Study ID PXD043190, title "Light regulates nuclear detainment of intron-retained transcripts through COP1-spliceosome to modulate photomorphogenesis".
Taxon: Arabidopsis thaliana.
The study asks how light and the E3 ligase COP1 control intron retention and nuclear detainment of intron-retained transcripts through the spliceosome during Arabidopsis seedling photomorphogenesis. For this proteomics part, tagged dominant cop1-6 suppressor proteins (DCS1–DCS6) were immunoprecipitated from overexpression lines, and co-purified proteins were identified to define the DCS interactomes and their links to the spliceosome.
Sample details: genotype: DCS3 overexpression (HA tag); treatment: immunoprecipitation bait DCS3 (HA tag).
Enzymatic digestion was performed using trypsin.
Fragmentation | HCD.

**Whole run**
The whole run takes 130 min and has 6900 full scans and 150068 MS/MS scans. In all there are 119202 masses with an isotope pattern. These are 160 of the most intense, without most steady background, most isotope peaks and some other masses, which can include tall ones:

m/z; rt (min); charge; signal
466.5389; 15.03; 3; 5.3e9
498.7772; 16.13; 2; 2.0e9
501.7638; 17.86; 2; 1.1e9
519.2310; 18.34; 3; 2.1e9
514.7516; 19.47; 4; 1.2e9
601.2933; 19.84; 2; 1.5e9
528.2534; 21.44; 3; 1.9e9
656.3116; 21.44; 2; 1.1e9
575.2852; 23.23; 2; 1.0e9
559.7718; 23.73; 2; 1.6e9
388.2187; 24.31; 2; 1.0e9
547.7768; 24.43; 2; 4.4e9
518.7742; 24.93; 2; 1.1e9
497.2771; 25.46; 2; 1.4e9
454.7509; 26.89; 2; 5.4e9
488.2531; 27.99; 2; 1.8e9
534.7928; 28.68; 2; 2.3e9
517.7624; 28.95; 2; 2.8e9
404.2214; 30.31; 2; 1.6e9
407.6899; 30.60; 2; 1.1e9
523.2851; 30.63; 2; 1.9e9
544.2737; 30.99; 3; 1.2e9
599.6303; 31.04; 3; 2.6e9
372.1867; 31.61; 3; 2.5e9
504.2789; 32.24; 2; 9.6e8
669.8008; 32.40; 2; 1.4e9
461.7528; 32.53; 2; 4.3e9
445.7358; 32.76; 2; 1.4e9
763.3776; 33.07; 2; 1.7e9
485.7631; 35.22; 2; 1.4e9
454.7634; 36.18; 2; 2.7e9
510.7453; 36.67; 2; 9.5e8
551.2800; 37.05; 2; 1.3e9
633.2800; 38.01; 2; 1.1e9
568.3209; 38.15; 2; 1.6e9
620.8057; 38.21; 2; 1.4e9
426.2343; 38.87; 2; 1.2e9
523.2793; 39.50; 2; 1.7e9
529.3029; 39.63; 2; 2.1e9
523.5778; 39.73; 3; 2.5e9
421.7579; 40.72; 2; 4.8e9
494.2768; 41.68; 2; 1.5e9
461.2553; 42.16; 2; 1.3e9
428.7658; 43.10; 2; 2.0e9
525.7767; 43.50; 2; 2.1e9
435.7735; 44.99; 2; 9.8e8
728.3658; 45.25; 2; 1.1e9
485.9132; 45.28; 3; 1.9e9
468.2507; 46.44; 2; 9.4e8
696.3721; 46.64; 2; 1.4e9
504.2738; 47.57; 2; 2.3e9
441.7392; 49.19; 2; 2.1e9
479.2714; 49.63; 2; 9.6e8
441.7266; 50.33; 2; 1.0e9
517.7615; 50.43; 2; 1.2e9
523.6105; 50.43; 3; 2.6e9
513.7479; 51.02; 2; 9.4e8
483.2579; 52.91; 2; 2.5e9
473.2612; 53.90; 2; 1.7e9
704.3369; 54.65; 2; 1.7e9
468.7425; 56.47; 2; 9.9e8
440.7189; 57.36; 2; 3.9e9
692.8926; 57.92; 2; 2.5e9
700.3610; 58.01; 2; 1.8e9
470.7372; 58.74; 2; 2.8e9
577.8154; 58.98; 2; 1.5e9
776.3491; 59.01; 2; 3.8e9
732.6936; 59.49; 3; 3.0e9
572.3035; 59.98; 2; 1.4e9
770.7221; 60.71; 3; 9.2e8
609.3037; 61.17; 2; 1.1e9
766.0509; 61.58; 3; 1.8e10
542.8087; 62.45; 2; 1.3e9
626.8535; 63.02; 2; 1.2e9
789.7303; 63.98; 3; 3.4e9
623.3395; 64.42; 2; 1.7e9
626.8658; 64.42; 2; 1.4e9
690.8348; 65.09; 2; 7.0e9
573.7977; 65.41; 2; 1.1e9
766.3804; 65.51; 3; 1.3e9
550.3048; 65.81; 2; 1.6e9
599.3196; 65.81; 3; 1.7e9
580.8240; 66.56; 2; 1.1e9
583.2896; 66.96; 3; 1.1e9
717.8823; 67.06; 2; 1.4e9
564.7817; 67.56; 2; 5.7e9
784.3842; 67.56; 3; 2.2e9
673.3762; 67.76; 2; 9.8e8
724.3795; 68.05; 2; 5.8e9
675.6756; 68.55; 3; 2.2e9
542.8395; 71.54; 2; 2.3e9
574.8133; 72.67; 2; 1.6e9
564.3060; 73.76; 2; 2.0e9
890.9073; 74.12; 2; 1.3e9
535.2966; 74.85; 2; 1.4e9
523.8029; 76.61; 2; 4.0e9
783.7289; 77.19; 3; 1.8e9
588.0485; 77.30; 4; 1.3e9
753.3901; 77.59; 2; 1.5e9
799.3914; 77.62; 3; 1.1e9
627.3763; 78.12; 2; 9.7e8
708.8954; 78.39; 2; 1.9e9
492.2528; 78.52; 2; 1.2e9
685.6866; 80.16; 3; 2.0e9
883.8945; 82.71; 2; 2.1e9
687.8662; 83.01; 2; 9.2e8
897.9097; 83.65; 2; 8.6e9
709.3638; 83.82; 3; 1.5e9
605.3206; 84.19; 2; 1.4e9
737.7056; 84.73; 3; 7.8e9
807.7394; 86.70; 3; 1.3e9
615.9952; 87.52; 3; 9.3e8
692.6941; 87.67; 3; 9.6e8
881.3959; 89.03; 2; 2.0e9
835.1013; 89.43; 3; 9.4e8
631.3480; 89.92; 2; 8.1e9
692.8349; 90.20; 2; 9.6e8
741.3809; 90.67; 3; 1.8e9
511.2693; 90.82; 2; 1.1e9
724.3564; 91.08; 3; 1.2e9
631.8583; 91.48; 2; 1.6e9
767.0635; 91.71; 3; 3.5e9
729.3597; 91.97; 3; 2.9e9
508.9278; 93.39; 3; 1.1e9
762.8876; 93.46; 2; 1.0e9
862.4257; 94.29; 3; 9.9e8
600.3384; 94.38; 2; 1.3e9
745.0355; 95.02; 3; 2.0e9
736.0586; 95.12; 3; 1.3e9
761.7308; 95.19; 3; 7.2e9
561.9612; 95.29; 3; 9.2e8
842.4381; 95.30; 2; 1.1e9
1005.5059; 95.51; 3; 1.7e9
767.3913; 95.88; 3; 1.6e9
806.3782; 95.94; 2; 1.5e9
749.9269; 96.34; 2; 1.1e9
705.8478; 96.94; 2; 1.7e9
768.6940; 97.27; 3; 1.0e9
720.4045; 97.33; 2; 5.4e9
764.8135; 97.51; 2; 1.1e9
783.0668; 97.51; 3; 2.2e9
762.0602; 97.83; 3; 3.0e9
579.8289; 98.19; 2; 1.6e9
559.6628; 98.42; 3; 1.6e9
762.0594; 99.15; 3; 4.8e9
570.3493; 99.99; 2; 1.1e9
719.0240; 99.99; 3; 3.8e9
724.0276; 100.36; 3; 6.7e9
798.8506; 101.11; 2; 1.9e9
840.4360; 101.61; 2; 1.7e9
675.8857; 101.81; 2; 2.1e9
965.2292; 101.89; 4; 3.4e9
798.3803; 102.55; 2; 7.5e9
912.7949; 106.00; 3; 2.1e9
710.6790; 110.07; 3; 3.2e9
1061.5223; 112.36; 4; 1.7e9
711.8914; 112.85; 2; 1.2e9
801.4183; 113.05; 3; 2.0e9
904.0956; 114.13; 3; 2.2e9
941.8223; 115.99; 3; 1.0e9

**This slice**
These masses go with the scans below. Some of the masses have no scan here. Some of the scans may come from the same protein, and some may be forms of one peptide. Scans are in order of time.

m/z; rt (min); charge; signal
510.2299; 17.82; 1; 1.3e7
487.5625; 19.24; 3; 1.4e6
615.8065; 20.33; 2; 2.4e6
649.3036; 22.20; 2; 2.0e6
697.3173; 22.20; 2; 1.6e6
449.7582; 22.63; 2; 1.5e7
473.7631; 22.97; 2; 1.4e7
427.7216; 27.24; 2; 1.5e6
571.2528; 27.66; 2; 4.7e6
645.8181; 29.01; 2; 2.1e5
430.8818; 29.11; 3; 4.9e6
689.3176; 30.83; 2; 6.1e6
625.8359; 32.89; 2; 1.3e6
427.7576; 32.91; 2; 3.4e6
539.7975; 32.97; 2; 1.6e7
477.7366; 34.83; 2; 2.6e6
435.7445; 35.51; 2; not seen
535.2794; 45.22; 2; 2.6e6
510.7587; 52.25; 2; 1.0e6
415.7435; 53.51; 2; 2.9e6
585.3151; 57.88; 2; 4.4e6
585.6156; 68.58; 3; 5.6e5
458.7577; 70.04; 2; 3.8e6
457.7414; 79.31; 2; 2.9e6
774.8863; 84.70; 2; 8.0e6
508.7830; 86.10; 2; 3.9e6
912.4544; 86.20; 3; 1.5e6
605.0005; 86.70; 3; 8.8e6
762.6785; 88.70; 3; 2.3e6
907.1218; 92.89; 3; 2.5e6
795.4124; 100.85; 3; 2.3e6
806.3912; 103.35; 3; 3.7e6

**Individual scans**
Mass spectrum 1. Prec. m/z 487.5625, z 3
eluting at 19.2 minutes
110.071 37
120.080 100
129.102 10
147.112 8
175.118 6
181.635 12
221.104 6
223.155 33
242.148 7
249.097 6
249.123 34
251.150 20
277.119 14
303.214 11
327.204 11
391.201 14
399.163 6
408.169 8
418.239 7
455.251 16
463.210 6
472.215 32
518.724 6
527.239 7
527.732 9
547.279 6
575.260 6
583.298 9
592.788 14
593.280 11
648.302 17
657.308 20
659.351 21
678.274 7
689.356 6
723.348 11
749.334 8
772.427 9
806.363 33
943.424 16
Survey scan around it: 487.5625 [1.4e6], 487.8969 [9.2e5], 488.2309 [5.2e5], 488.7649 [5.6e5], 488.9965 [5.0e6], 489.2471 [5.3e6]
Interpretation: FELQHGSDEDRK
Confidence in the match: firm, 99%
From: Protein STABILIZED1 (STA1, Q9ZT71)
Identified fragments:
imm. H	110.071
imm. F	120.080
y(1)-H2O	129.102
y(1)	147.112
internal LQ	242.148
a(2)	249.123
b(2)	277.119
y(2)	303.214
y(3)	418.239
y(8)-H2O++	463.210
y(8)++	472.215
y(9)-H2O++	527.239
y(9)-NH3++	527.732
y(4)	547.279
y(10)++	592.788
y(11)-H2O++	648.302
y(11)++	657.308
y(6)	749.334
y(7)	806.363
y(8)	943.424

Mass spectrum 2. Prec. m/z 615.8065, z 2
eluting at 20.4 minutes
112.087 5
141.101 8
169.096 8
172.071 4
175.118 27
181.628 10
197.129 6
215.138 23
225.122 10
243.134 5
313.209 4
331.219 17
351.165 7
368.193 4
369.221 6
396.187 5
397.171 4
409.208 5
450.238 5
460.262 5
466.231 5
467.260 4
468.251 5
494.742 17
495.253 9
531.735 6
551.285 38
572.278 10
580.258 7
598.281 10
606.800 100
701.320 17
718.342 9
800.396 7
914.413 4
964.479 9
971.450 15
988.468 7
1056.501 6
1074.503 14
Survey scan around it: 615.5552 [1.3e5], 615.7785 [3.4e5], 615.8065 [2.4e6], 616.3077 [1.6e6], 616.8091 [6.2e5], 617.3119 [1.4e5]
Interpretation: ELGNVEEERR
Confidence in the match: firm, 99%
From: Protein STABILIZED1 (STA1, Q9ZT71)
Identified fragments:
imm. R-NH3	112.087
internal GN	172.071
y(1)	175.118
a(2)	215.138
b(2)-H2O	225.122
b(2)	243.134
y(2)-H2O	313.209
y(2)	331.219
y(5)-NH3++	351.165
b(4)-H2O	396.187
b(4)-NH3	397.171
y(6)++	409.208
y(3)	460.262
y(7)++	466.231
y(8)++	494.742
b(5)-H2O	495.253
y(9)++	551.285
y(4)-NH3	572.278
precursor-H2O++	606.800
y(5)-NH3	701.320
y(5)	718.342
y(6)-NH3	800.396
y(8)-NH3	971.450
y(8)	988.468
b(9)	1056.501

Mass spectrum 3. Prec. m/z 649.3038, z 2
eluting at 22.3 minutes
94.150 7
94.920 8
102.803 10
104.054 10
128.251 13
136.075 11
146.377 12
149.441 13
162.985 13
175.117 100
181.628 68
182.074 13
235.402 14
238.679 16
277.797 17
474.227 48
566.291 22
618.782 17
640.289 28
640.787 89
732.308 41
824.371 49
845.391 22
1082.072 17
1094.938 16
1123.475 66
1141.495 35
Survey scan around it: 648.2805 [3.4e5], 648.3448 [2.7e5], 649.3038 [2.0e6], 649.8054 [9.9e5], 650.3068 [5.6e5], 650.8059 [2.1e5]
Interpretation: RTTDEEIYDR
Confidence in the match: firm, 99%
From: Protein STABILIZED1 (STA1, Q9ZT71)
Identified fragments:
imm. Y	136.075
y(1)	175.117
b(4)	474.227
y(4)	566.291
precursor-H2O++	640.289
precursor-NH3++	640.787
b(6)	732.308
y(6)	824.371
b(7)	845.391
b(9)	1123.475
y(9)	1141.495

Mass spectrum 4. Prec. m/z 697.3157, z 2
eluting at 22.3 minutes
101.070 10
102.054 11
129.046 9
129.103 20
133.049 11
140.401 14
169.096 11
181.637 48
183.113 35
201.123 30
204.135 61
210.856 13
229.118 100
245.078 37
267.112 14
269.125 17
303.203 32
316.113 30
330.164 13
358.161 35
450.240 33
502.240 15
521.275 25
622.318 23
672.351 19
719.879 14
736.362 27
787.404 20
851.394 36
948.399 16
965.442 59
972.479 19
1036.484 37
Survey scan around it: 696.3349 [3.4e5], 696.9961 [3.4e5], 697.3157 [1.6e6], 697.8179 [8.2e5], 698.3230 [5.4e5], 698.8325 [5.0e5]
Interpretation: LDEANDNTAM(+15.99)VGK
Confidence in the match: firm, 99%
From: Protein STABILIZED1 (STA1, Q9ZT71)
Identified fragments:
imm. E	102.054
y(1)-H2O	129.103
a(2)	201.123
y(2)	204.135
b(2)	229.118
internal DE	245.078
y(3)	303.203
internal DEA	316.113
a(3)	330.164
b(3)	358.161
y(4)	450.240
y(5)	521.275
y(6)	622.318
y(7)	736.362
y(8)	851.394
y(9)-NH3	948.399
y(9)	965.442
y(10)-CH4SO	972.479
y(10)	1036.484

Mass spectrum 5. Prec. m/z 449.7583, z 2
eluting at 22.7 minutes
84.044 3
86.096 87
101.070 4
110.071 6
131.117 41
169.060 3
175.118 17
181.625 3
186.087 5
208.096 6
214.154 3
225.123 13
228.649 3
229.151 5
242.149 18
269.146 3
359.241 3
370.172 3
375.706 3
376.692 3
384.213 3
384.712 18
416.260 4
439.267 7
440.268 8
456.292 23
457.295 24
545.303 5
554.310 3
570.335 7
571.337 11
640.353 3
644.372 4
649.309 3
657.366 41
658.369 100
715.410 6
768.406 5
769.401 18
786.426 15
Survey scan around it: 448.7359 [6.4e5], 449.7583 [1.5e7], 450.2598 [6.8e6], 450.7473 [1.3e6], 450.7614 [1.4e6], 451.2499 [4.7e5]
Interpretation: LQSNPALR
Confidence in the match: firm, 99%
From: 1-deoxy-D-xylulose-5-phosphate synthase, chloroplastic (DXS, Q38854)
Identified fragments:
imm. Q-NH3	84.044
imm. L/I	86.096
imm. Q	101.070
y(1)	175.118
a(2)	214.154
b(2)-NH3	225.123
y(4)++	228.649
b(2)	242.149
y(3)	359.241
internal SNPA	370.172
y(7)-H2O++	384.213
y(4)-NH3	439.267
y(4)	456.292
y(5)	570.335
y(6)	657.366

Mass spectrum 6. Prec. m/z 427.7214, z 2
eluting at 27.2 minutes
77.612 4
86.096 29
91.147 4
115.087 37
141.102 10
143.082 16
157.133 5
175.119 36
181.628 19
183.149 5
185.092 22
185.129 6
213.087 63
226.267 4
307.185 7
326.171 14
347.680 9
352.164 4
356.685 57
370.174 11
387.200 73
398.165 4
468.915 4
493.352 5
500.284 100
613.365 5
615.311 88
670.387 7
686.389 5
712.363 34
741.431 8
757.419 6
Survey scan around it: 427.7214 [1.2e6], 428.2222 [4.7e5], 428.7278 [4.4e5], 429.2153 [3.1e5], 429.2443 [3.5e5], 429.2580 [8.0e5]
Interpretation: AAPDLPDR
Confidence in the match: firm, 99%
From: Protein STABILIZED1 (STA1, Q9ZT71)
Identified fragments:
imm. L/I	86.096
a(2)	115.087
b(2)	143.082
y(1)	175.119
internal PD-CO	185.092
internal PD	213.087
internal PDL	326.171
y(6)-H2O++	347.680
y(6)++	356.685
y(3)-NH3	370.174
y(3)	387.200
y(4)	500.284
y(5)	615.311
y(6)	712.363

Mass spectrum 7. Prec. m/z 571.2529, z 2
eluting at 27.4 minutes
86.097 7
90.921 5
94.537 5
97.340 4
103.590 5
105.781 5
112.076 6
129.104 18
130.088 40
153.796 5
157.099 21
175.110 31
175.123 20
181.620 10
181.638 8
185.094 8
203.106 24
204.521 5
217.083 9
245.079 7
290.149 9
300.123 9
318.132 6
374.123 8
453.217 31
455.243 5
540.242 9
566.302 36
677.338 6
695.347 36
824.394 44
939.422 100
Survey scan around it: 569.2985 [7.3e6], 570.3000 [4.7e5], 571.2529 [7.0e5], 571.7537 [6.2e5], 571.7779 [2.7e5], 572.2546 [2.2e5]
Relative to scan 3, this peptide measures about 156.10 Da lighter. The peaks in common include that scan's y(1) and y(4). Shifted by that mass: scan 3's b(4) to 318.132 (b(3) here).
Interpretation: TTDEEIYDR
Confidence in the match: firm, 99%
From: Protein STABILIZED1 (STA1, Q9ZT71)
Identified fragments:
imm. L/I	86.097
a(2)	175.110
y(1)	175.123
b(2)-H2O	185.094
b(2)	203.106
internal TD	217.083
internal DE	245.079
y(2)	290.149
b(3)-H2O	300.123
b(3)	318.132
internal DEE	374.123
y(3)	453.217
y(4)	566.302
y(5)-H2O	677.338
y(5)	695.347
y(6)	824.394
y(7)	939.422

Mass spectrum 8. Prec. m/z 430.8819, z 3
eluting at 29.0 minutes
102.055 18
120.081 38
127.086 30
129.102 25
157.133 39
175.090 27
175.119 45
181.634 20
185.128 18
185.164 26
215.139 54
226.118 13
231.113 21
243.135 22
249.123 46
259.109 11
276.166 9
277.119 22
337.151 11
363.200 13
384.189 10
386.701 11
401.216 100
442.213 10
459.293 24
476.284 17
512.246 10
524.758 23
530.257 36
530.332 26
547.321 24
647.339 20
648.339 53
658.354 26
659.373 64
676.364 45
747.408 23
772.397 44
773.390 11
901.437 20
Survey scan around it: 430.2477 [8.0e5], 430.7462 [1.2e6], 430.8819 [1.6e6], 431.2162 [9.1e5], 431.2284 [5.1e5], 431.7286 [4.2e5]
Interpretation: LEFENKEPER
Confidence in the match: firm, 99%
From: Protein STABILIZED1 (STA1, Q9ZT71)
Identified fragments:
imm. E	102.055
imm. F	120.081
y(1)	175.119
a(2)	215.139
b(2)	243.135
internal EF-CO	249.123
internal EF-H2O	259.109
internal EF	277.119
y(3)-NH3	384.189
y(6)++	386.701
y(3)	401.216
y(7)-H2O++	442.213
y(4)-H2O	512.246
y(8)++	524.758
y(4)	530.257
y(5)	658.354
y(6)	772.397
y(7)	901.437

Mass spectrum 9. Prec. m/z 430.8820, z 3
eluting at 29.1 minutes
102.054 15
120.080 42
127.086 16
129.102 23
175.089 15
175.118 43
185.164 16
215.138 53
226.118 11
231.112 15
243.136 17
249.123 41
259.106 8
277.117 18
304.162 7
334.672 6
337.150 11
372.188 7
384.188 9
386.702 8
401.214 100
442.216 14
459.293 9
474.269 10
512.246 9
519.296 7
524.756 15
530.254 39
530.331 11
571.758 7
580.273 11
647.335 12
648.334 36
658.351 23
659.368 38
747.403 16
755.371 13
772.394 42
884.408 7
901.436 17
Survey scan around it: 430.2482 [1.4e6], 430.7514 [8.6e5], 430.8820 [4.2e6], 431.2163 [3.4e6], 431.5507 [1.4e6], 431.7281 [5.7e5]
Same precursor as scan 8 and at about the same time. Recurring here: that scan's y(1), y(3), y(4), y(5), y(6), y(6)++, y(7) and y(8)++.
Interpretation: LEFENKEPER
Confidence in the match: firm, 99%
From: Protein STABILIZED1 (STA1, Q9ZT71)
Identified fragments:
imm. E	102.054
imm. F	120.080
y(1)	175.118
a(2)	215.138
b(2)	243.136
internal EF-CO	249.123
internal EF-H2O	259.106
internal EF	277.117
y(2)	304.162
b(3)-H2O	372.188
y(3)-NH3	384.188
y(6)++	386.702
y(3)	401.214
y(7)-H2O++	442.216
y(4)-H2O	512.246
y(8)++	524.756
y(4)	530.254
y(9)-H2O++	580.273
y(5)	658.351
y(6)-NH3	755.371
y(6)	772.394
y(7)-NH3	884.408
y(7)	901.436

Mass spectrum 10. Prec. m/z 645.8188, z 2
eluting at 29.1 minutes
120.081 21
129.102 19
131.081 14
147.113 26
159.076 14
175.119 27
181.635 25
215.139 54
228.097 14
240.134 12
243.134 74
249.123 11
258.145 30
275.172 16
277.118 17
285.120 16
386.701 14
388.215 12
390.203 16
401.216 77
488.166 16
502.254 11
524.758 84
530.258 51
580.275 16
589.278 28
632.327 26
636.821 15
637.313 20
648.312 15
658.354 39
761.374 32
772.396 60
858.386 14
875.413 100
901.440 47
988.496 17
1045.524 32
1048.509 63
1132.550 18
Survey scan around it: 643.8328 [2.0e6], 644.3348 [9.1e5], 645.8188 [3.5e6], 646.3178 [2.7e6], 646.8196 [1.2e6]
The same neutral mass as scan 8, in a different charge state and at about the same time. Recurring here: that scan's y(1), y(3), y(4), y(5), y(6), y(6)++, y(7) and y(8)++.
Interpretation: LEFENKEPER
Confidence in the match: firm, 99%
From: Protein STABILIZED1 (STA1, Q9ZT71)
Identified fragments:
imm. F	120.081
y(1)	175.119
a(2)	215.139
internal KE-H2O	240.134
b(2)	243.134
internal EF-CO	249.123
internal KE	258.145
internal EF	277.118
y(6)++	386.701
b(3)	390.203
y(3)	401.216
y(8)++	524.758
y(4)	530.258
y(9)-H2O++	580.275
y(9)++	589.278
precursor-H2O++	636.821
precursor-NH3++	637.313
y(5)	658.354
y(6)	772.396
y(7)	901.440
y(8)	1048.509

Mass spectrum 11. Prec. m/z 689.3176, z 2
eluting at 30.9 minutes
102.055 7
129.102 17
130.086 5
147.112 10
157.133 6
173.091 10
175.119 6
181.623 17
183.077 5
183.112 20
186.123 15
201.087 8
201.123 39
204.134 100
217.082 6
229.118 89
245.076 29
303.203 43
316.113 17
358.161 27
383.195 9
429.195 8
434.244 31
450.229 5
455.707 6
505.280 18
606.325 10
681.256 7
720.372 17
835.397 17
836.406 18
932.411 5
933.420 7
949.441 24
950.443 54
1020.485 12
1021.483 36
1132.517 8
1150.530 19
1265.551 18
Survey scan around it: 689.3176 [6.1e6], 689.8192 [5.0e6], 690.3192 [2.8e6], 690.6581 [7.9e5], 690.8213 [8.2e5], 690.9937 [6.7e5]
Against scan 4, this peptide measures about 16.00 Da lighter. The peaks in common include scan 4's b(2), b(3), y(2) and y(3). Shifted by that mass: scan 4's y(4) to 434.244, y(5) to 505.280, y(6) to 606.325, y(7) to 720.372, y(8) to 835.397.
Interpretation: LDEANDNTAMVGK
Confidence in the match: firm, 99%
From: Protein STABILIZED1 (STA1, Q9ZT71)
Identified fragments:
imm. E	102.055
y(1)-H2O	129.102
y(1)-NH3	130.086
y(1)	147.112
internal TA	173.091
internal EA-H2O	183.077
y(2)-H2O	186.123
internal EA	201.087
a(2)	201.123
y(2)	204.134
internal DE-CO	217.082
b(2)	229.118
internal DE	245.076
y(3)	303.203
internal DEA	316.113
b(3)	358.161
b(4)	429.195
y(4)	434.244
y(5)	505.280
y(6)	606.325
y(7)	720.372
y(8)	835.397
y(8) iso1	836.406
y(9)-NH3	932.411
y(9)	949.441
y(10)	1020.485

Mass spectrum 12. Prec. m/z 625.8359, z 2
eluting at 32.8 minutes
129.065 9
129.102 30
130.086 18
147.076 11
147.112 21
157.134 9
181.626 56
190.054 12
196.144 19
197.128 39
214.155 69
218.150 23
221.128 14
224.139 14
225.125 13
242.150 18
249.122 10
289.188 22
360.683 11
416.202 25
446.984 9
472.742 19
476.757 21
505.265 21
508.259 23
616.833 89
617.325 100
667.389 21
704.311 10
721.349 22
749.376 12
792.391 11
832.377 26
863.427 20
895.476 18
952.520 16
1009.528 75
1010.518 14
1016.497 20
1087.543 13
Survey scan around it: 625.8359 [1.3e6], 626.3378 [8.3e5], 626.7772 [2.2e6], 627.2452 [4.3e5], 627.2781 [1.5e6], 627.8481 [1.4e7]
Interpretation: QIGGPMHQLAAK
Confidence in the match: firm, 99%
From: 1-deoxy-D-xylulose-5-phosphate synthase, chloroplastic (DXS, Q38854)
Identified fragments:
y(1)-H2O	129.102
y(1)-NH3	130.086
y(1)	147.112
a(2)	214.155
y(2)	218.150
b(2)-H2O	224.139
b(2)-NH3	225.125
b(2)	242.150
y(3)	289.188
b(8)-H2O++	416.202
b(9)-H2O++	472.742
y(9)++	476.757
y(10)++	505.265
b(10)-H2O++	508.259
precursor-H2O++	616.833
precursor-NH3++	617.325
y(6)	667.389
b(7)	721.349
b(8)-NH3	832.377
y(8)	895.476
y(10)	1009.528
b(10)-NH3	1016.497
b(11)-NH3	1087.543

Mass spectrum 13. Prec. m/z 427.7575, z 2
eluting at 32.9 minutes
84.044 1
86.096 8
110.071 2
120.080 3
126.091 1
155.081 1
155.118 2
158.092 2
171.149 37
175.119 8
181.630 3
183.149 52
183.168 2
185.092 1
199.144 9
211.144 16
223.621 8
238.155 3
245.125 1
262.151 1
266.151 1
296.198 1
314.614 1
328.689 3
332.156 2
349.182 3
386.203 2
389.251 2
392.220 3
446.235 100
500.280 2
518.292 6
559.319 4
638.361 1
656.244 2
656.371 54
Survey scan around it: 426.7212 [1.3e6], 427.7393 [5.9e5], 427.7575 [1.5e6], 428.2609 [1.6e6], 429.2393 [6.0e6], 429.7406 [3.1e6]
Interpretation: VVPIPSSR
Confidence in the match: firm, 99%
From: Cellulose synthase A catalytic subunit 1 [UDP-forming] (CESA1, O48946)
Identified fragments:
imm. L/I	86.096
y(1)-NH3	158.092
a(2)	171.149
y(1)	175.119
internal PI-CO	183.149
internal PS	185.092
b(2)	199.144
internal PI	211.144
y(4)++	223.621
y(2)-NH3	245.125
y(2)	262.151
b(3)	296.198
y(6)++	328.689
y(3)-NH3	332.156
y(3)	349.182
y(4)	446.235
y(5)	559.319
y(6)-H2O	638.361
y(6)	656.371

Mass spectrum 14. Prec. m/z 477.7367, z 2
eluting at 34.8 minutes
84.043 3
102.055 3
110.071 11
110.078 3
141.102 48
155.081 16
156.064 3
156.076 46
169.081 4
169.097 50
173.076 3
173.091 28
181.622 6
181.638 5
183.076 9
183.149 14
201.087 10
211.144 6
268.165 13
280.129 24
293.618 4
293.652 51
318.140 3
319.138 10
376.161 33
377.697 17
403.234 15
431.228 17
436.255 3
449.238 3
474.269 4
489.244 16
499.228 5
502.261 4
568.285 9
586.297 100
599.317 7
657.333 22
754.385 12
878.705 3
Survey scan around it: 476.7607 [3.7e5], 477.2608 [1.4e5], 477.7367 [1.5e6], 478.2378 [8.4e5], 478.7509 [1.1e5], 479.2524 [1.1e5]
Interpretation: EAPAPIGYH
Confidence in the match: firm, 99%
From: Ubiquinol oxidase 1a, mitochondrial (AOX1A, Q39219) (or a close relative)
Identified fragments:
imm. E-H2O	84.043
a(1)	102.055
imm. H	110.071
internal AP-CO	141.102
y(1)	156.076
internal AP	169.097
a(2)	173.091
b(2)-H2O	183.076
internal PI-CO	183.149
b(2)	201.087
internal PI	211.144
internal PIG	268.165
b(3)-H2O	280.129
y(5)++	293.652
y(2)	319.138
y(3)	376.161
y(7)++	377.697
internal PIGY	431.228
internal PAPIG	436.255
y(4)	489.244
y(5)	586.297
internal PAPIGY	599.317
y(6)	657.333
y(7)	754.385

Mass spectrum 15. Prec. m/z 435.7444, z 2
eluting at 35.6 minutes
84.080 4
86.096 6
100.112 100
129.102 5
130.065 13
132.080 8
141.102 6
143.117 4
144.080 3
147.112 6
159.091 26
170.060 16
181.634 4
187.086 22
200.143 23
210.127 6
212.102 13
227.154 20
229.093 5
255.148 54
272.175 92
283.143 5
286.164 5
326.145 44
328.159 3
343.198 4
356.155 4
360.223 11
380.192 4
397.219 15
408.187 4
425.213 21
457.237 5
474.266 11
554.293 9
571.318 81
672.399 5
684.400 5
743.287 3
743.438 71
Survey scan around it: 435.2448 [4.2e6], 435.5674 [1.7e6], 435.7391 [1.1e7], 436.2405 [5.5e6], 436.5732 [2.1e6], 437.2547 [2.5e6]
Interpretation: WIPIEGR
Confidence in the match: good, 85%
From: Probable pectin methyltransferase QUA2 (QUA2, Q9C9Q8)
Identified fragments:
imm. L/I	86.096
imm. W	159.091
a(2)	272.175
y(5)++	286.164
b(3)	397.219
y(4)-NH3	457.237
y(4)	474.266
y(5)-NH3	554.293
y(5)	571.318
y(6)	684.400

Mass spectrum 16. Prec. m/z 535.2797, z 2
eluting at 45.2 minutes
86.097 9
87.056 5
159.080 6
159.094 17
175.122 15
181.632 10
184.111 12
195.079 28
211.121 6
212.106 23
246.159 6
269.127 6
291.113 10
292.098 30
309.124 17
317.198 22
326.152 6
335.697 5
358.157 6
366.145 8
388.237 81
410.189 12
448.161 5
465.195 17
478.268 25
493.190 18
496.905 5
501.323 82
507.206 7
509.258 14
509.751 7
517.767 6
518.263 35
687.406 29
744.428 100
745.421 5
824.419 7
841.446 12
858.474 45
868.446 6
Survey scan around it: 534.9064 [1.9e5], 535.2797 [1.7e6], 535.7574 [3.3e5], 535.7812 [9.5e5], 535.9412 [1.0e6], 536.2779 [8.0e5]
Interpretation: NPNGWIAAAR
Confidence in the match: firm, 99%
From: Protein STABILIZED1 (STA1, Q9ZT71)
Identified fragments:
imm. L/I	86.097
a(1)	87.056
imm. W	159.094
y(1)	175.122
a(2)	184.111
b(2)-NH3	195.079
b(2)	212.106
y(2)	246.159
internal PNG	269.127
b(3)-NH3	309.124
y(3)	317.198
b(3)	326.152
y(6)-NH3++	335.697
internal NGW	358.157
b(4)-NH3	366.145
y(4)	388.237
y(9)++	478.268
y(5)	501.323
y(6)	687.406
y(7)	744.428
b(8)	824.419
y(8)-NH3	841.446
y(8)	858.474

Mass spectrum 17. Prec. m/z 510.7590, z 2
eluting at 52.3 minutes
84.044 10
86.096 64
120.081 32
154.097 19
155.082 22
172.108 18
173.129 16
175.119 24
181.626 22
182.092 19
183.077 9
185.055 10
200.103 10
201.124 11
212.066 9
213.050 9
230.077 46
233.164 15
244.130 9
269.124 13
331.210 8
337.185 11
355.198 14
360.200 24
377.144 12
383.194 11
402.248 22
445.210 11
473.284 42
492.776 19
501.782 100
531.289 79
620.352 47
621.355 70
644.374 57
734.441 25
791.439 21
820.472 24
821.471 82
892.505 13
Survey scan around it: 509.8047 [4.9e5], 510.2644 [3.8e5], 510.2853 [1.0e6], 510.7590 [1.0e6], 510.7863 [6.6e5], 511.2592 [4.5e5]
Interpretation: DNFIEAGVR
Confidence in the match: firm, 99%
From: Probable pectin methyltransferase QUA2 (QUA2, Q9C9Q8)
Identified fragments:
imm. E-H2O	84.044
imm. L/I	86.096
imm. F	120.081
y(1)	175.119
b(2)-H2O	212.066
b(2)-NH3	213.050
b(2)	230.077
y(3)	331.210
b(3)	377.144
y(4)	402.248
y(5)	531.289
y(6)	644.374
y(7)	791.439

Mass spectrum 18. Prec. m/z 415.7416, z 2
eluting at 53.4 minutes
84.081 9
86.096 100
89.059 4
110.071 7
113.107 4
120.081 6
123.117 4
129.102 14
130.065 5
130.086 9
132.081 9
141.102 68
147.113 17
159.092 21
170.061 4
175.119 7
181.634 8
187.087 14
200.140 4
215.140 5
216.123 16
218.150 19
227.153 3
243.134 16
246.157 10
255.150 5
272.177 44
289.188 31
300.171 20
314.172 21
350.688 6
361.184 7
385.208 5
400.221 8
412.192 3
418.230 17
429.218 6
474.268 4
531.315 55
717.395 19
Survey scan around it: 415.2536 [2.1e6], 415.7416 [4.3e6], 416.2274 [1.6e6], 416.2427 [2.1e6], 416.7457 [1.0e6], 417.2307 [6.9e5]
Interpretation: LWLEAAK
Confidence in the match: firm, 99%
From: Protein STABILIZED1 (STA1, Q9ZT71)
Identified fragments:
imm. K-NH3	84.081
imm. L/I	86.096
y(1)-H2O	129.102
y(1)-NH3	130.086
y(1)	147.113
imm. W	159.092
y(2)-H2O	200.140
internal LE-CO	215.140
y(2)	218.150
internal LE	243.134
a(2)	272.177
y(3)	289.188
b(2)	300.171
internal LEA	314.172
y(6)-NH3++	350.688
internal LEAA	385.208
y(4)-H2O	400.221
y(4)	418.230
y(5)	531.315
y(6)	717.395

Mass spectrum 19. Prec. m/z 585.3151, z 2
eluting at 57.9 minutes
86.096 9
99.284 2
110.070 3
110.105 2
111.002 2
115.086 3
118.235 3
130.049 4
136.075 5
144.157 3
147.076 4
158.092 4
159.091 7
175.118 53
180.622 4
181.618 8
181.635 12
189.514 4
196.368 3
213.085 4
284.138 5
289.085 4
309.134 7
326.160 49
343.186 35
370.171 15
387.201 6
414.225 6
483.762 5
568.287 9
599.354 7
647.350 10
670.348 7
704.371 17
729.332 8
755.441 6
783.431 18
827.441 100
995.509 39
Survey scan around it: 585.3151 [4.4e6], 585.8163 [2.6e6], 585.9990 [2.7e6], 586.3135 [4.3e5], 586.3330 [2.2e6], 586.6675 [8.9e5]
Interpretation: WRPMVLPDR
Confidence in the match: firm, 98%
From: 1-deoxy-D-xylulose-5-phosphate synthase, chloroplastic (DXS, Q38854)
Identified fragments:
imm. L/I	86.096
y(1)-NH3	158.092
imm. W	159.091
y(1)	175.118
internal PD	213.085
b(2)-NH3	326.160
b(2)	343.186
y(3)-NH3	370.171
y(3)	387.201
y(7)++	414.225
y(8)-NH3++	483.762
y(5)	599.354
b(5)	670.348
a(6)	755.441
b(6)	783.431
y(7)	827.441
b(8)	995.509

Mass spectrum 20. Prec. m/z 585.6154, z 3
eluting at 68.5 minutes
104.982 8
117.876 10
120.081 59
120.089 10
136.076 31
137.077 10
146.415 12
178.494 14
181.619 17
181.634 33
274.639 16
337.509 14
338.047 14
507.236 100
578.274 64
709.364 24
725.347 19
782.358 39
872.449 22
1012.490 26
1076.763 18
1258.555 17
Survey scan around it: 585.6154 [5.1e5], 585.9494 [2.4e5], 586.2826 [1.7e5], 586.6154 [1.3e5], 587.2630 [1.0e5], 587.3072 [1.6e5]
Interpretation: VIHEVMYTGFAGSMGR
Confidence in the match: good, 90%
From: Lectin-like protein At1g53070 (At1g53070, Q9LNN2)
Identified fragments:
imm. F	120.081
imm. Y	136.076
y(5)	507.236
y(6)	578.274
b(6)	709.364
y(7)	725.347
y(8)	782.358
b(7)	872.449
b(9)-H2O	1012.490
y(12)-H2O	1258.555

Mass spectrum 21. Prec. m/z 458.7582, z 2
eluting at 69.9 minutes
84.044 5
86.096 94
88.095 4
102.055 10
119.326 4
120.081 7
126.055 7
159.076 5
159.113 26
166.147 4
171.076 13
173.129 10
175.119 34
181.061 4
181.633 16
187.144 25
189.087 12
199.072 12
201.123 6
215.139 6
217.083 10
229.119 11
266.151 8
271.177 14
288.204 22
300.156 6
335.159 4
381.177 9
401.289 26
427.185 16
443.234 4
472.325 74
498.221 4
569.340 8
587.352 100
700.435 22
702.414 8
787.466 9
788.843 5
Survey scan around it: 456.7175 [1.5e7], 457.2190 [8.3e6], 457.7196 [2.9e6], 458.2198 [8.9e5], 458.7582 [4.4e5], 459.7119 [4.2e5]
Interpretation: ESLDALLR
Confidence in the match: firm, 99%
From: Protein STABILIZED1 (STA1, Q9ZT71)
Identified fragments:
imm. E-H2O	84.044
imm. L/I	86.096
a(1)	102.055
internal SL-CO	173.129
y(1)	175.119
a(2)	189.087
b(2)-H2O	199.072
internal SL	201.123
b(2)	217.083
internal LD	229.119
y(2)-NH3	271.177
y(2)	288.204
internal LDA	300.156
y(3)	401.289
b(4)-H2O	427.185
y(4)	472.325
b(5)-H2O	498.221
y(5)-H2O	569.340
y(5)	587.352
y(6)	700.435
y(7)	787.466

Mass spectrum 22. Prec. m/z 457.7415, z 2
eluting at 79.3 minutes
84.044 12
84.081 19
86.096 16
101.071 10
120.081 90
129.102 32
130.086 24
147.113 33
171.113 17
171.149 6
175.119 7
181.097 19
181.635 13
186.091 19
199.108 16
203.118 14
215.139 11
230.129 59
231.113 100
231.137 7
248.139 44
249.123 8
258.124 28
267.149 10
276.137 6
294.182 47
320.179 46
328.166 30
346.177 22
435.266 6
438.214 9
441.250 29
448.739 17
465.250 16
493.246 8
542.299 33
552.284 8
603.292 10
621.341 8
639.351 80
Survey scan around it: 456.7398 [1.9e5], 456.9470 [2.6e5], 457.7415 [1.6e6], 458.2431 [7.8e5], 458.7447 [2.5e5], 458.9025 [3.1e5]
Interpretation: QFPTFFK
Confidence in the match: firm, 98%
From: Protein STABILIZED1 (STA1, Q9ZT71)
Identified fragments:
imm. Q-NH3	84.044
imm. K-NH3	84.081
a(1)	101.071
imm. F	120.081
y(1)-H2O	129.102
y(1)-NH3	130.086
y(1)	147.113
internal PT-CO	171.113
internal PT-H2O	181.097
internal PT	199.108
internal TF-H2O	231.113
a(2)	248.139
internal TF	249.123
b(2)-H2O	258.124
b(2)	276.137
y(2)	294.182
y(5)++	320.179
internal FPT-H2O	328.166
internal FPT	346.177
y(3)	441.250
precursor-H2O++	448.739
internal FPTF	493.246
y(4)	542.299
b(5)-H2O	603.292
y(5)-H2O	621.341
y(5)	639.351

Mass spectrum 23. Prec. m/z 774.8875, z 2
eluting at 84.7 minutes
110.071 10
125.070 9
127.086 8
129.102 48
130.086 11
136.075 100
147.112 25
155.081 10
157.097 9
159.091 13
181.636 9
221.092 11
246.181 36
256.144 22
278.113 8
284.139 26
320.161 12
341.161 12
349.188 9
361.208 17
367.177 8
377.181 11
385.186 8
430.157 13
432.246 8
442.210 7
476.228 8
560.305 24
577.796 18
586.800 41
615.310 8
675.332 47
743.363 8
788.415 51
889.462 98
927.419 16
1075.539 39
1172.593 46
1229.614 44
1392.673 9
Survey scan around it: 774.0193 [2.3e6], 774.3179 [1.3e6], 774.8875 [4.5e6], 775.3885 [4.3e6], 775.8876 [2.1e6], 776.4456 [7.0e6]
Interpretation: GVYGPWTIDQADVK
Confidence in the match: firm, 99%
From: Uncharacterized protein F13K9.23 (F13K9.23, Q9C7E0)
Identified fragments:
internal GP-CO	127.086
a(2)	129.102
y(1)-NH3	130.086
imm. Y	136.075
y(1)	147.112
internal GP	155.081
b(2)	157.097
imm. W	159.091
internal YG	221.092
y(2)	246.181
internal PW-CO	256.144
internal PW	284.139
b(3)	320.161
internal GPW	341.161
a(4)	349.188
y(3)	361.208
internal PWT-H2O	367.177
b(4)	377.181
internal PWT	385.186
internal DQAD	430.157
y(4)	432.246
internal GPWT	442.210
y(5)	560.305
y(10)-H2O++	577.796
y(10)++	586.800
y(11)++	615.310
y(6)	675.332
y(7)	788.415
y(8)	889.462
y(9)	1075.539
y(10)	1172.593
y(11)	1229.614
y(12)	1392.673

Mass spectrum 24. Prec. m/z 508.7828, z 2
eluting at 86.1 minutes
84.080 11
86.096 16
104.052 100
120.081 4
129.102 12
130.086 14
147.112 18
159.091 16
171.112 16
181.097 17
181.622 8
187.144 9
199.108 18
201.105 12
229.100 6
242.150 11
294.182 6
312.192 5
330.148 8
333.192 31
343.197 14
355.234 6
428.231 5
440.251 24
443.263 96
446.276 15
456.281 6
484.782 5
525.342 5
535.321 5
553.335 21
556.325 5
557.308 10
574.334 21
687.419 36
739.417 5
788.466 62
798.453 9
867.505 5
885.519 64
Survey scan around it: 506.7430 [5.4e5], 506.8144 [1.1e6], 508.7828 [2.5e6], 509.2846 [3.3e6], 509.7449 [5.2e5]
Interpretation: MPTIQLWK
Confidence in the match: firm, 99%
From: Thioredoxin-like 3-1, chloroplastic (WCRKC1, Q9FG36)
Identified fragments:
imm. K-NH3	84.080
imm. L/I	86.096
imm. M	104.052
y(1)-H2O	129.102
y(1)-NH3	130.086
y(1)	147.112
imm. W	159.091
internal PT-CO	171.112
internal PT-H2O	181.097
internal PT	199.108
a(2)	201.105
b(2)	229.100
internal IQ	242.150
internal PTI-H2O	294.182
internal PTI	312.192
b(3)	330.148
y(2)	333.192
internal TIQ	343.197
internal IQL	355.234
internal QLW	428.231
internal PTIQ	440.251
y(7)++	443.263
y(3)	446.276
internal TIQL	456.281
internal PTIQL	553.335
y(4)-H2O	556.325
y(4)-NH3	557.308
y(4)	574.334
y(5)	687.419
internal PTIQLW	739.417
y(6)	788.466
y(7)-H2O	867.505
y(7)	885.519

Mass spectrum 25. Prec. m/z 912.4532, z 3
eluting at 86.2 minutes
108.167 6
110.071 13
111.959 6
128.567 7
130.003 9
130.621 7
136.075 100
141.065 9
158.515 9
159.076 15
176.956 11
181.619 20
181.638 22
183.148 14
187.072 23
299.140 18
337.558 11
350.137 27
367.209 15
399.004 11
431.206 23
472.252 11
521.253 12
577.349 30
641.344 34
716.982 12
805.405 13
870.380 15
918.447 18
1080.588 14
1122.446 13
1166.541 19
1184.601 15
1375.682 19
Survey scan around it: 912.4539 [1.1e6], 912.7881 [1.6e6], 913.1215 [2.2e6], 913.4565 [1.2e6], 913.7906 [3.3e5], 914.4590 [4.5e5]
Interpretation: GEYYSNRPPTPLLDTINYPIHM(+15.99)K
Confidence in the match: good, 90%
From: 1-deoxy-D-xylulose-5-phosphate synthase, chloroplastic (DXS, Q38854)
Identified fragments:
imm. H	110.071
imm. Y	136.075
a(2)	159.076
b(2)	187.072
b(3)	350.137
y(3)-CH4SO	367.209
y(3)	431.206
y(5)-CH4SO	577.349
y(5)	641.344
b(7)	870.380
y(7)	918.447
y(20)-H2O++	1184.601
b(12)	1375.682

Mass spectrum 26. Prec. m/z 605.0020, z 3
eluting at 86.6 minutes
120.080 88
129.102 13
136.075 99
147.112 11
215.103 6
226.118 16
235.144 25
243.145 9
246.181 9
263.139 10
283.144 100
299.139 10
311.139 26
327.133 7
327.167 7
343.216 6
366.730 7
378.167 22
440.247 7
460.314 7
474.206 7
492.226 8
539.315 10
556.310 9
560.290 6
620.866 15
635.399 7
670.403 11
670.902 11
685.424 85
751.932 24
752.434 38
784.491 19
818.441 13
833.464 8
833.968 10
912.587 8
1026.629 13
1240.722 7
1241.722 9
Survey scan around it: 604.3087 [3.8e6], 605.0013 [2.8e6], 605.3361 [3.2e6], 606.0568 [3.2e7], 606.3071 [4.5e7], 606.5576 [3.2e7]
Interpretation: FYYVDVNKVPQTLVK
Confidence in the match: firm, 99%
From: Thioredoxin-like 3-1, chloroplastic (WCRKC1, Q9FG36)
Identified fragments:
imm. F	120.080
y(1)-H2O	129.102
imm. Y	136.075
y(1)	147.112
internal VD	215.103
internal PQ	226.118
internal YV-CO	235.144
internal NK	243.145
y(2)	246.181
internal YV	263.139
a(2)	283.144
internal YY-CO	299.139
b(2)	311.139
internal YY	327.133
internal PQT	327.167
y(6)++	343.216
internal YVD	378.167
internal PQTL	440.247
y(4)	460.314
b(3)	474.206
internal PQTLV	539.315
y(11)++	620.866
y(12)++	670.403
y(12)++ iso1	670.902
y(6)	685.424
y(13)++	751.932
y(13)++ iso1	752.434
y(7)	784.491
y(14)++	833.464
y(14)++ iso1	833.968
y(8)	912.587
y(9)	1026.629
y(11)	1240.722
y(11) iso1	1241.722

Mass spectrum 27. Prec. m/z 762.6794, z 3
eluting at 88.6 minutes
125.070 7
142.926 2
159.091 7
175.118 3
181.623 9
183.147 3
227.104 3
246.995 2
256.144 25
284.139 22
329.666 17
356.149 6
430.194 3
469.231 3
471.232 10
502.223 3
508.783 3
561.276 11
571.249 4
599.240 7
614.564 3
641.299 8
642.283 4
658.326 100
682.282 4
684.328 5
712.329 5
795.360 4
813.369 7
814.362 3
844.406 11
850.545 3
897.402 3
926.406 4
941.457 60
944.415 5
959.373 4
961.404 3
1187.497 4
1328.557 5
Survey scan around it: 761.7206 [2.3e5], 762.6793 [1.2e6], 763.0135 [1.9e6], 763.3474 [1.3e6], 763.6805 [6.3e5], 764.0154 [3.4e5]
Interpretation: IPEEGWTMQDGTPWPGNNTR
Confidence in the match: firm, 99%
From: Cellulose synthase A catalytic subunit 1 [UDP-forming] (CESA1, O48946)
Identified fragments:
imm. W	159.091
y(1)	175.118
a(2)	183.147
internal PE	227.104
internal PW-CO	256.144
internal PW	284.139
y(6)++	329.666
b(4)	469.231
y(8)++	471.232
y(5)	561.276
internal PEEGW	599.240
y(6)-NH3	641.299
y(6)	658.326
b(6)	712.329
b(7)-H2O	795.360
b(7)	813.369
y(7)	844.406
b(8)-H2O	926.406
y(8)	941.457
b(8)	944.415
b(10)	1187.497
b(12)-NH3	1328.557

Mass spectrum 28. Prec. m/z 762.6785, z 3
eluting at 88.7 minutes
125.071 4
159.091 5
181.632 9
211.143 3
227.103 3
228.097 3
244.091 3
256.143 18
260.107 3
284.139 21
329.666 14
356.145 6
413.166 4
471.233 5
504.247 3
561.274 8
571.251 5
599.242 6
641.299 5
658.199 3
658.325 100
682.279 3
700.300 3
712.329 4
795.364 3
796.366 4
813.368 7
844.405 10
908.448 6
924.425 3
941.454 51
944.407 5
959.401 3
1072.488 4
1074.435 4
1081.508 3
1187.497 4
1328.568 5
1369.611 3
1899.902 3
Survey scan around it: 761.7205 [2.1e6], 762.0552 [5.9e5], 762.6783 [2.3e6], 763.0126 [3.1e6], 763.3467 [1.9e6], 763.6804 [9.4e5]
The same precursor as scan 27 and at about the same time. Shared peaks include that scan's b(8), b(10), y(5), y(6), y(6)++, y(7), y(8) and y(8)++.
Interpretation: IPEEGWTMQDGTPWPGNNTR
Confidence in the match: firm, 99%
From: Cellulose synthase A catalytic subunit 1 [UDP-forming] (CESA1, O48946)
Identified fragments:
imm. W	159.091
b(2)	211.143
internal PE	227.103
internal QD	244.091
internal PW-CO	256.143
internal MQ	260.107
internal PW	284.139
y(6)++	329.666
internal PEE	356.145
internal PEEG	413.166
y(8)++	471.233
y(4)	504.247
y(5)	561.274
internal PEEGW	599.242
y(6)-NH3	641.299
y(6)	658.325
b(6)	712.329
b(7)-H2O	795.364
b(7)	813.368
y(7)	844.405
y(8)-NH3	924.425
y(8)	941.454
b(8)	944.407
b(9)	1072.488
y(10)-H2O	1081.508
b(10)	1187.497
b(12)-NH3	1328.568

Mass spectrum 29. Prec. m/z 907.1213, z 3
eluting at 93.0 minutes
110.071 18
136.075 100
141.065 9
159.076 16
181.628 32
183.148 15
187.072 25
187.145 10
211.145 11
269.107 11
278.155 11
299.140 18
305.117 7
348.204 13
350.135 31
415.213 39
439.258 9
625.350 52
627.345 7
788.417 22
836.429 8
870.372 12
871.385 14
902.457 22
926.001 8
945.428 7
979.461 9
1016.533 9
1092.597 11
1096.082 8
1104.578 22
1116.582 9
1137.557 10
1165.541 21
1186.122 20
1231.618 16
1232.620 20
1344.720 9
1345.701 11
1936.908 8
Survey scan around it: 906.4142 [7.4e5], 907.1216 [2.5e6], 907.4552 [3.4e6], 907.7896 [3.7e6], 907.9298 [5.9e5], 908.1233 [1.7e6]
Against scan 25, the neutral mass is about 16.00 Da lighter. Shared peaks include scan 25's b(2), b(3) and b(7). Shifted by that mass: scan 25's y(3) to 415.213, y(5) to 625.350, y(7) to 902.457.
Interpretation: GEYYSNRPPTPLLDTINYPIHMK
Confidence in the match: firm, 99%
From: 1-deoxy-D-xylulose-5-phosphate synthase, chloroplastic (DXS, Q38854)
Identified fragments:
imm. H	110.071
imm. Y	136.075
a(2)	159.076
internal PL-CO	183.148
b(2)	187.072
internal PL	211.145
internal HM	269.107
y(2)	278.155
internal PIH	348.204
b(3)	350.135
y(3)	415.213
internal PLLD	439.258
y(5)	625.350
y(6)	788.417
b(7)	870.372
y(7)	902.457
y(9)	1116.582
b(10)	1165.541
y(10)	1231.618
y(10) iso1	1232.620
y(11)	1344.720

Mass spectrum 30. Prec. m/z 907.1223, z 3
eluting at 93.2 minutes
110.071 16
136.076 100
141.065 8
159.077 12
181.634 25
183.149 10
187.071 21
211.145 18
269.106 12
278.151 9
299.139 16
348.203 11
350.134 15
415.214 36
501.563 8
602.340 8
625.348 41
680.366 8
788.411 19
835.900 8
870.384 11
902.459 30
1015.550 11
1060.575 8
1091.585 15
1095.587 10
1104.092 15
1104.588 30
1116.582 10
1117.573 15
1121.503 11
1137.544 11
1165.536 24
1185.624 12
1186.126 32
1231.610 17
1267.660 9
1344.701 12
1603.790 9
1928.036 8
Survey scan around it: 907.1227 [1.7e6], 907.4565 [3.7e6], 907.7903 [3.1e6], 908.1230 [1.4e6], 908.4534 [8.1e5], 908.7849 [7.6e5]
The same precursor as scan 29 and at about the same time. Shared peaks include that scan's y(2), y(3), y(5), y(6), y(7), y(9), y(10) and y(11).
Interpretation: GEYYSNRPPTPLLDTINYPIHMK
Confidence in the match: firm, 99%
From: 1-deoxy-D-xylulose-5-phosphate synthase, chloroplastic (DXS, Q38854)
Identified fragments:
imm. H	110.071
imm. Y	136.076
a(2)	159.077
internal PL-CO	183.149
b(2)	187.071
internal PL	211.145
internal HM	269.106
y(2)	278.151
internal PIH	348.203
b(3)	350.134
y(3)	415.214
y(5)	625.348
y(6)	788.411
b(7)	870.384
y(7)	902.459
y(8)	1015.550
y(18)++	1060.575
y(19)-NH3++	1095.587
y(19)++	1104.092
y(19)++ iso1	1104.588
y(9)	1116.582
b(10)	1165.536
y(20)++	1185.624
y(20)++ iso1	1186.126
y(10)	1231.610
y(11)	1344.701
b(14)	1603.790

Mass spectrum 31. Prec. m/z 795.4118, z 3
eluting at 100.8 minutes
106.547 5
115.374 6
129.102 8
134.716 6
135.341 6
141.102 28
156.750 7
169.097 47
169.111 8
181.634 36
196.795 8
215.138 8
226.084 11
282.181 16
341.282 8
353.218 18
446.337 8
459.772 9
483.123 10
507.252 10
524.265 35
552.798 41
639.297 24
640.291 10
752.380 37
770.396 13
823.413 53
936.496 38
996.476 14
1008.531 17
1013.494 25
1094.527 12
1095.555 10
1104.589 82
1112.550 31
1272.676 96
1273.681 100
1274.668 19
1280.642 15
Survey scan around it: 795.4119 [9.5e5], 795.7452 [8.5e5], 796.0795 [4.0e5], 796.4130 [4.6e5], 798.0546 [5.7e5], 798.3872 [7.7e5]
Interpretation: ELDKGNIENVPAPAIAIDYWR
Confidence in the match: good, 90%
From: Ubiquinol oxidase 1a, mitochondrial (AOX1A, Q39219)
Identified fragments:
internal PA-CO	141.102
internal PA	169.097
a(2)	215.138
internal PAI	282.181
internal APAI	353.218
b(9)++	507.252
y(3)	524.265
y(9)++	552.798
y(4)	639.297
b(6)-NH3	640.291
y(5)	752.380
b(7)	770.396
y(6)	823.413
y(7)	936.496
b(9)-NH3	996.476
b(9)	1013.494
y(9)	1104.589
b(10)	1112.550
y(11)	1272.676
y(11) iso1	1273.681
b(12)	1280.642

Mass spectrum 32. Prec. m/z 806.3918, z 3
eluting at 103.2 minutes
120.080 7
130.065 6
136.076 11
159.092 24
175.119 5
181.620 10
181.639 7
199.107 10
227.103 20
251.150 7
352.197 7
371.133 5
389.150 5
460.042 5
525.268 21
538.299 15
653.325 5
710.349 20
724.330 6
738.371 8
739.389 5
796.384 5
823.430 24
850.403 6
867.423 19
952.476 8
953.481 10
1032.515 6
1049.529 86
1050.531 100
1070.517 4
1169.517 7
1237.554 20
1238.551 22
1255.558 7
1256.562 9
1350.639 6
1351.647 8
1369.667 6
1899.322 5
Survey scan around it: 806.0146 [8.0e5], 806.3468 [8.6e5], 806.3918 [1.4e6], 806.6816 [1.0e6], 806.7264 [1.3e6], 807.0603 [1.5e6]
Interpretation: LHTLSADEWDSIPEIGDYSLR
Confidence in the match: firm, 99%
From: Protein STABILIZED1 (STA1, Q9ZT71)
Identified fragments:
imm. Y	136.076
imm. W	159.092
y(1)	175.119
internal PE-CO	199.107
internal PE	227.103
b(2)	251.150
b(3)	352.197
y(9)++	525.268
y(4)	538.299
y(5)	653.325
y(6)	710.349
y(7)	823.430
b(8)	867.423
y(8)	952.476
y(9)	1049.529
y(9) iso1	1050.531
b(11)-H2O	1237.554
b(11)-H2O iso1	1238.551
b(11)	1255.558
b(11) iso1	1256.562
b(12)-H2O	1350.639
b(12)-H2O iso1	1351.647

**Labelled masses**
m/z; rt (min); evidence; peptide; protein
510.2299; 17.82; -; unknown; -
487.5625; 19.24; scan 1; FELQHGSDEDRK; STA1
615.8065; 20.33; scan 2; ELGNVEEERR; STA1
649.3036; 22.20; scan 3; RTTDEEIYDR; STA1
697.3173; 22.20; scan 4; LDEANDNTAM(+15.99)VGK; STA1
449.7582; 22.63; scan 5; LQSNPALR; DXS
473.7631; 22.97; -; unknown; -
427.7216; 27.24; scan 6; AAPDLPDR; STA1
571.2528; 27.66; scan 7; TTDEEIYDR; STA1
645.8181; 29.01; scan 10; LEFENKEPER; STA1
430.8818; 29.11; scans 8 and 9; LEFENKEPER; STA1
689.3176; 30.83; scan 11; LDEANDNTAMVGK; STA1
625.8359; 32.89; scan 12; QIGGPMHQLAAK; DXS
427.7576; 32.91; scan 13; VVPIPSSR; CESA1
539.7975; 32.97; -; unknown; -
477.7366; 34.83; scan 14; EAPAPIGYH; AOX1A (or a close relative)
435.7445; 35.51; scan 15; WIPIEGR; QUA2
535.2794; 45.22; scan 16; NPNGWIAAAR; STA1
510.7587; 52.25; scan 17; DNFIEAGVR; QUA2
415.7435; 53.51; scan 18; LWLEAAK; STA1
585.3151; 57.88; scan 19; WRPMVLPDR; DXS
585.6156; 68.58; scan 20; VIHEVMYTGFAGSMGR; At1g53070
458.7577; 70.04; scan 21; ESLDALLR; STA1
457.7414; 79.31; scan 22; QFPTFFK; STA1
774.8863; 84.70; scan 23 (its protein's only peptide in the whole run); GVYGPWTIDQADVK; F13K9.23 (rests on one peptide)
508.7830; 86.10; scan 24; MPTIQLWK; WCRKC1
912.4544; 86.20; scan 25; GEYYSNRPPTPLLDTINYPIHM(+15.99)K; DXS
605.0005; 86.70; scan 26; FYYVDVNKVPQTLVK; WCRKC1
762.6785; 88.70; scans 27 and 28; IPEEGWTMQDGTPWPGNNTR; CESA1
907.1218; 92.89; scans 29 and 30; GEYYSNRPPTPLLDTINYPIHMK; DXS
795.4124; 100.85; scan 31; ELDKGNIENVPAPAIAIDYWR; AOX1A
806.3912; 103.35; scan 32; LHTLSADEWDSIPEIGDYSLR; STA1

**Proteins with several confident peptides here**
- Scans 1, 2, 3, 4, 6, 7, 8, 9, 10, 11, 16, 18, 21, 22 and 32: 12 peptides of Protein STABILIZED1 (STA1, Q9ZT71). These scans cover residues 128-135, 246-266, 360-369, 386-395, 453-459, 558-570, 676-683, 736-745, 772-781, 789-795 and 969-980 of its 1029 residues.
- Scans 5, 12, 19, 25, 29 and 30: 4 peptides of 1-deoxy-D-xylulose-5-phosphate synthase, chloroplastic (DXS, Q38854). These scans cover residues 65-87, 274-281, 293-304 and 672-680 of its 717 residues.
- Scans 13, 27 and 28: 2 peptides of Cellulose synthase A catalytic subunit 1 [UDP-forming] (CESA1, O48946). These scans cover residues 263-270 and 476-495 of its 1081 residues.
- Scans 14 and 31: 2 peptides of Ubiquinol oxidase 1a, mitochondrial (AOX1A, Q39219). These scans cover residues 286-306 and 346-354 of its 354 residues. 1 of the peptides could also come from a close relative.
- Scans 15 and 17: 2 peptides of Probable pectin methyltransferase QUA2 (QUA2, Q9C9Q8). These scans cover residues 267-275 and 460-466 of its 684 residues.
- Scans 24 and 26: 2 peptides of Thioredoxin-like 3-1, chloroplastic (WCRKC1, Q9FG36). These scans cover residues 153-167 and 174-181 of its 210 residues.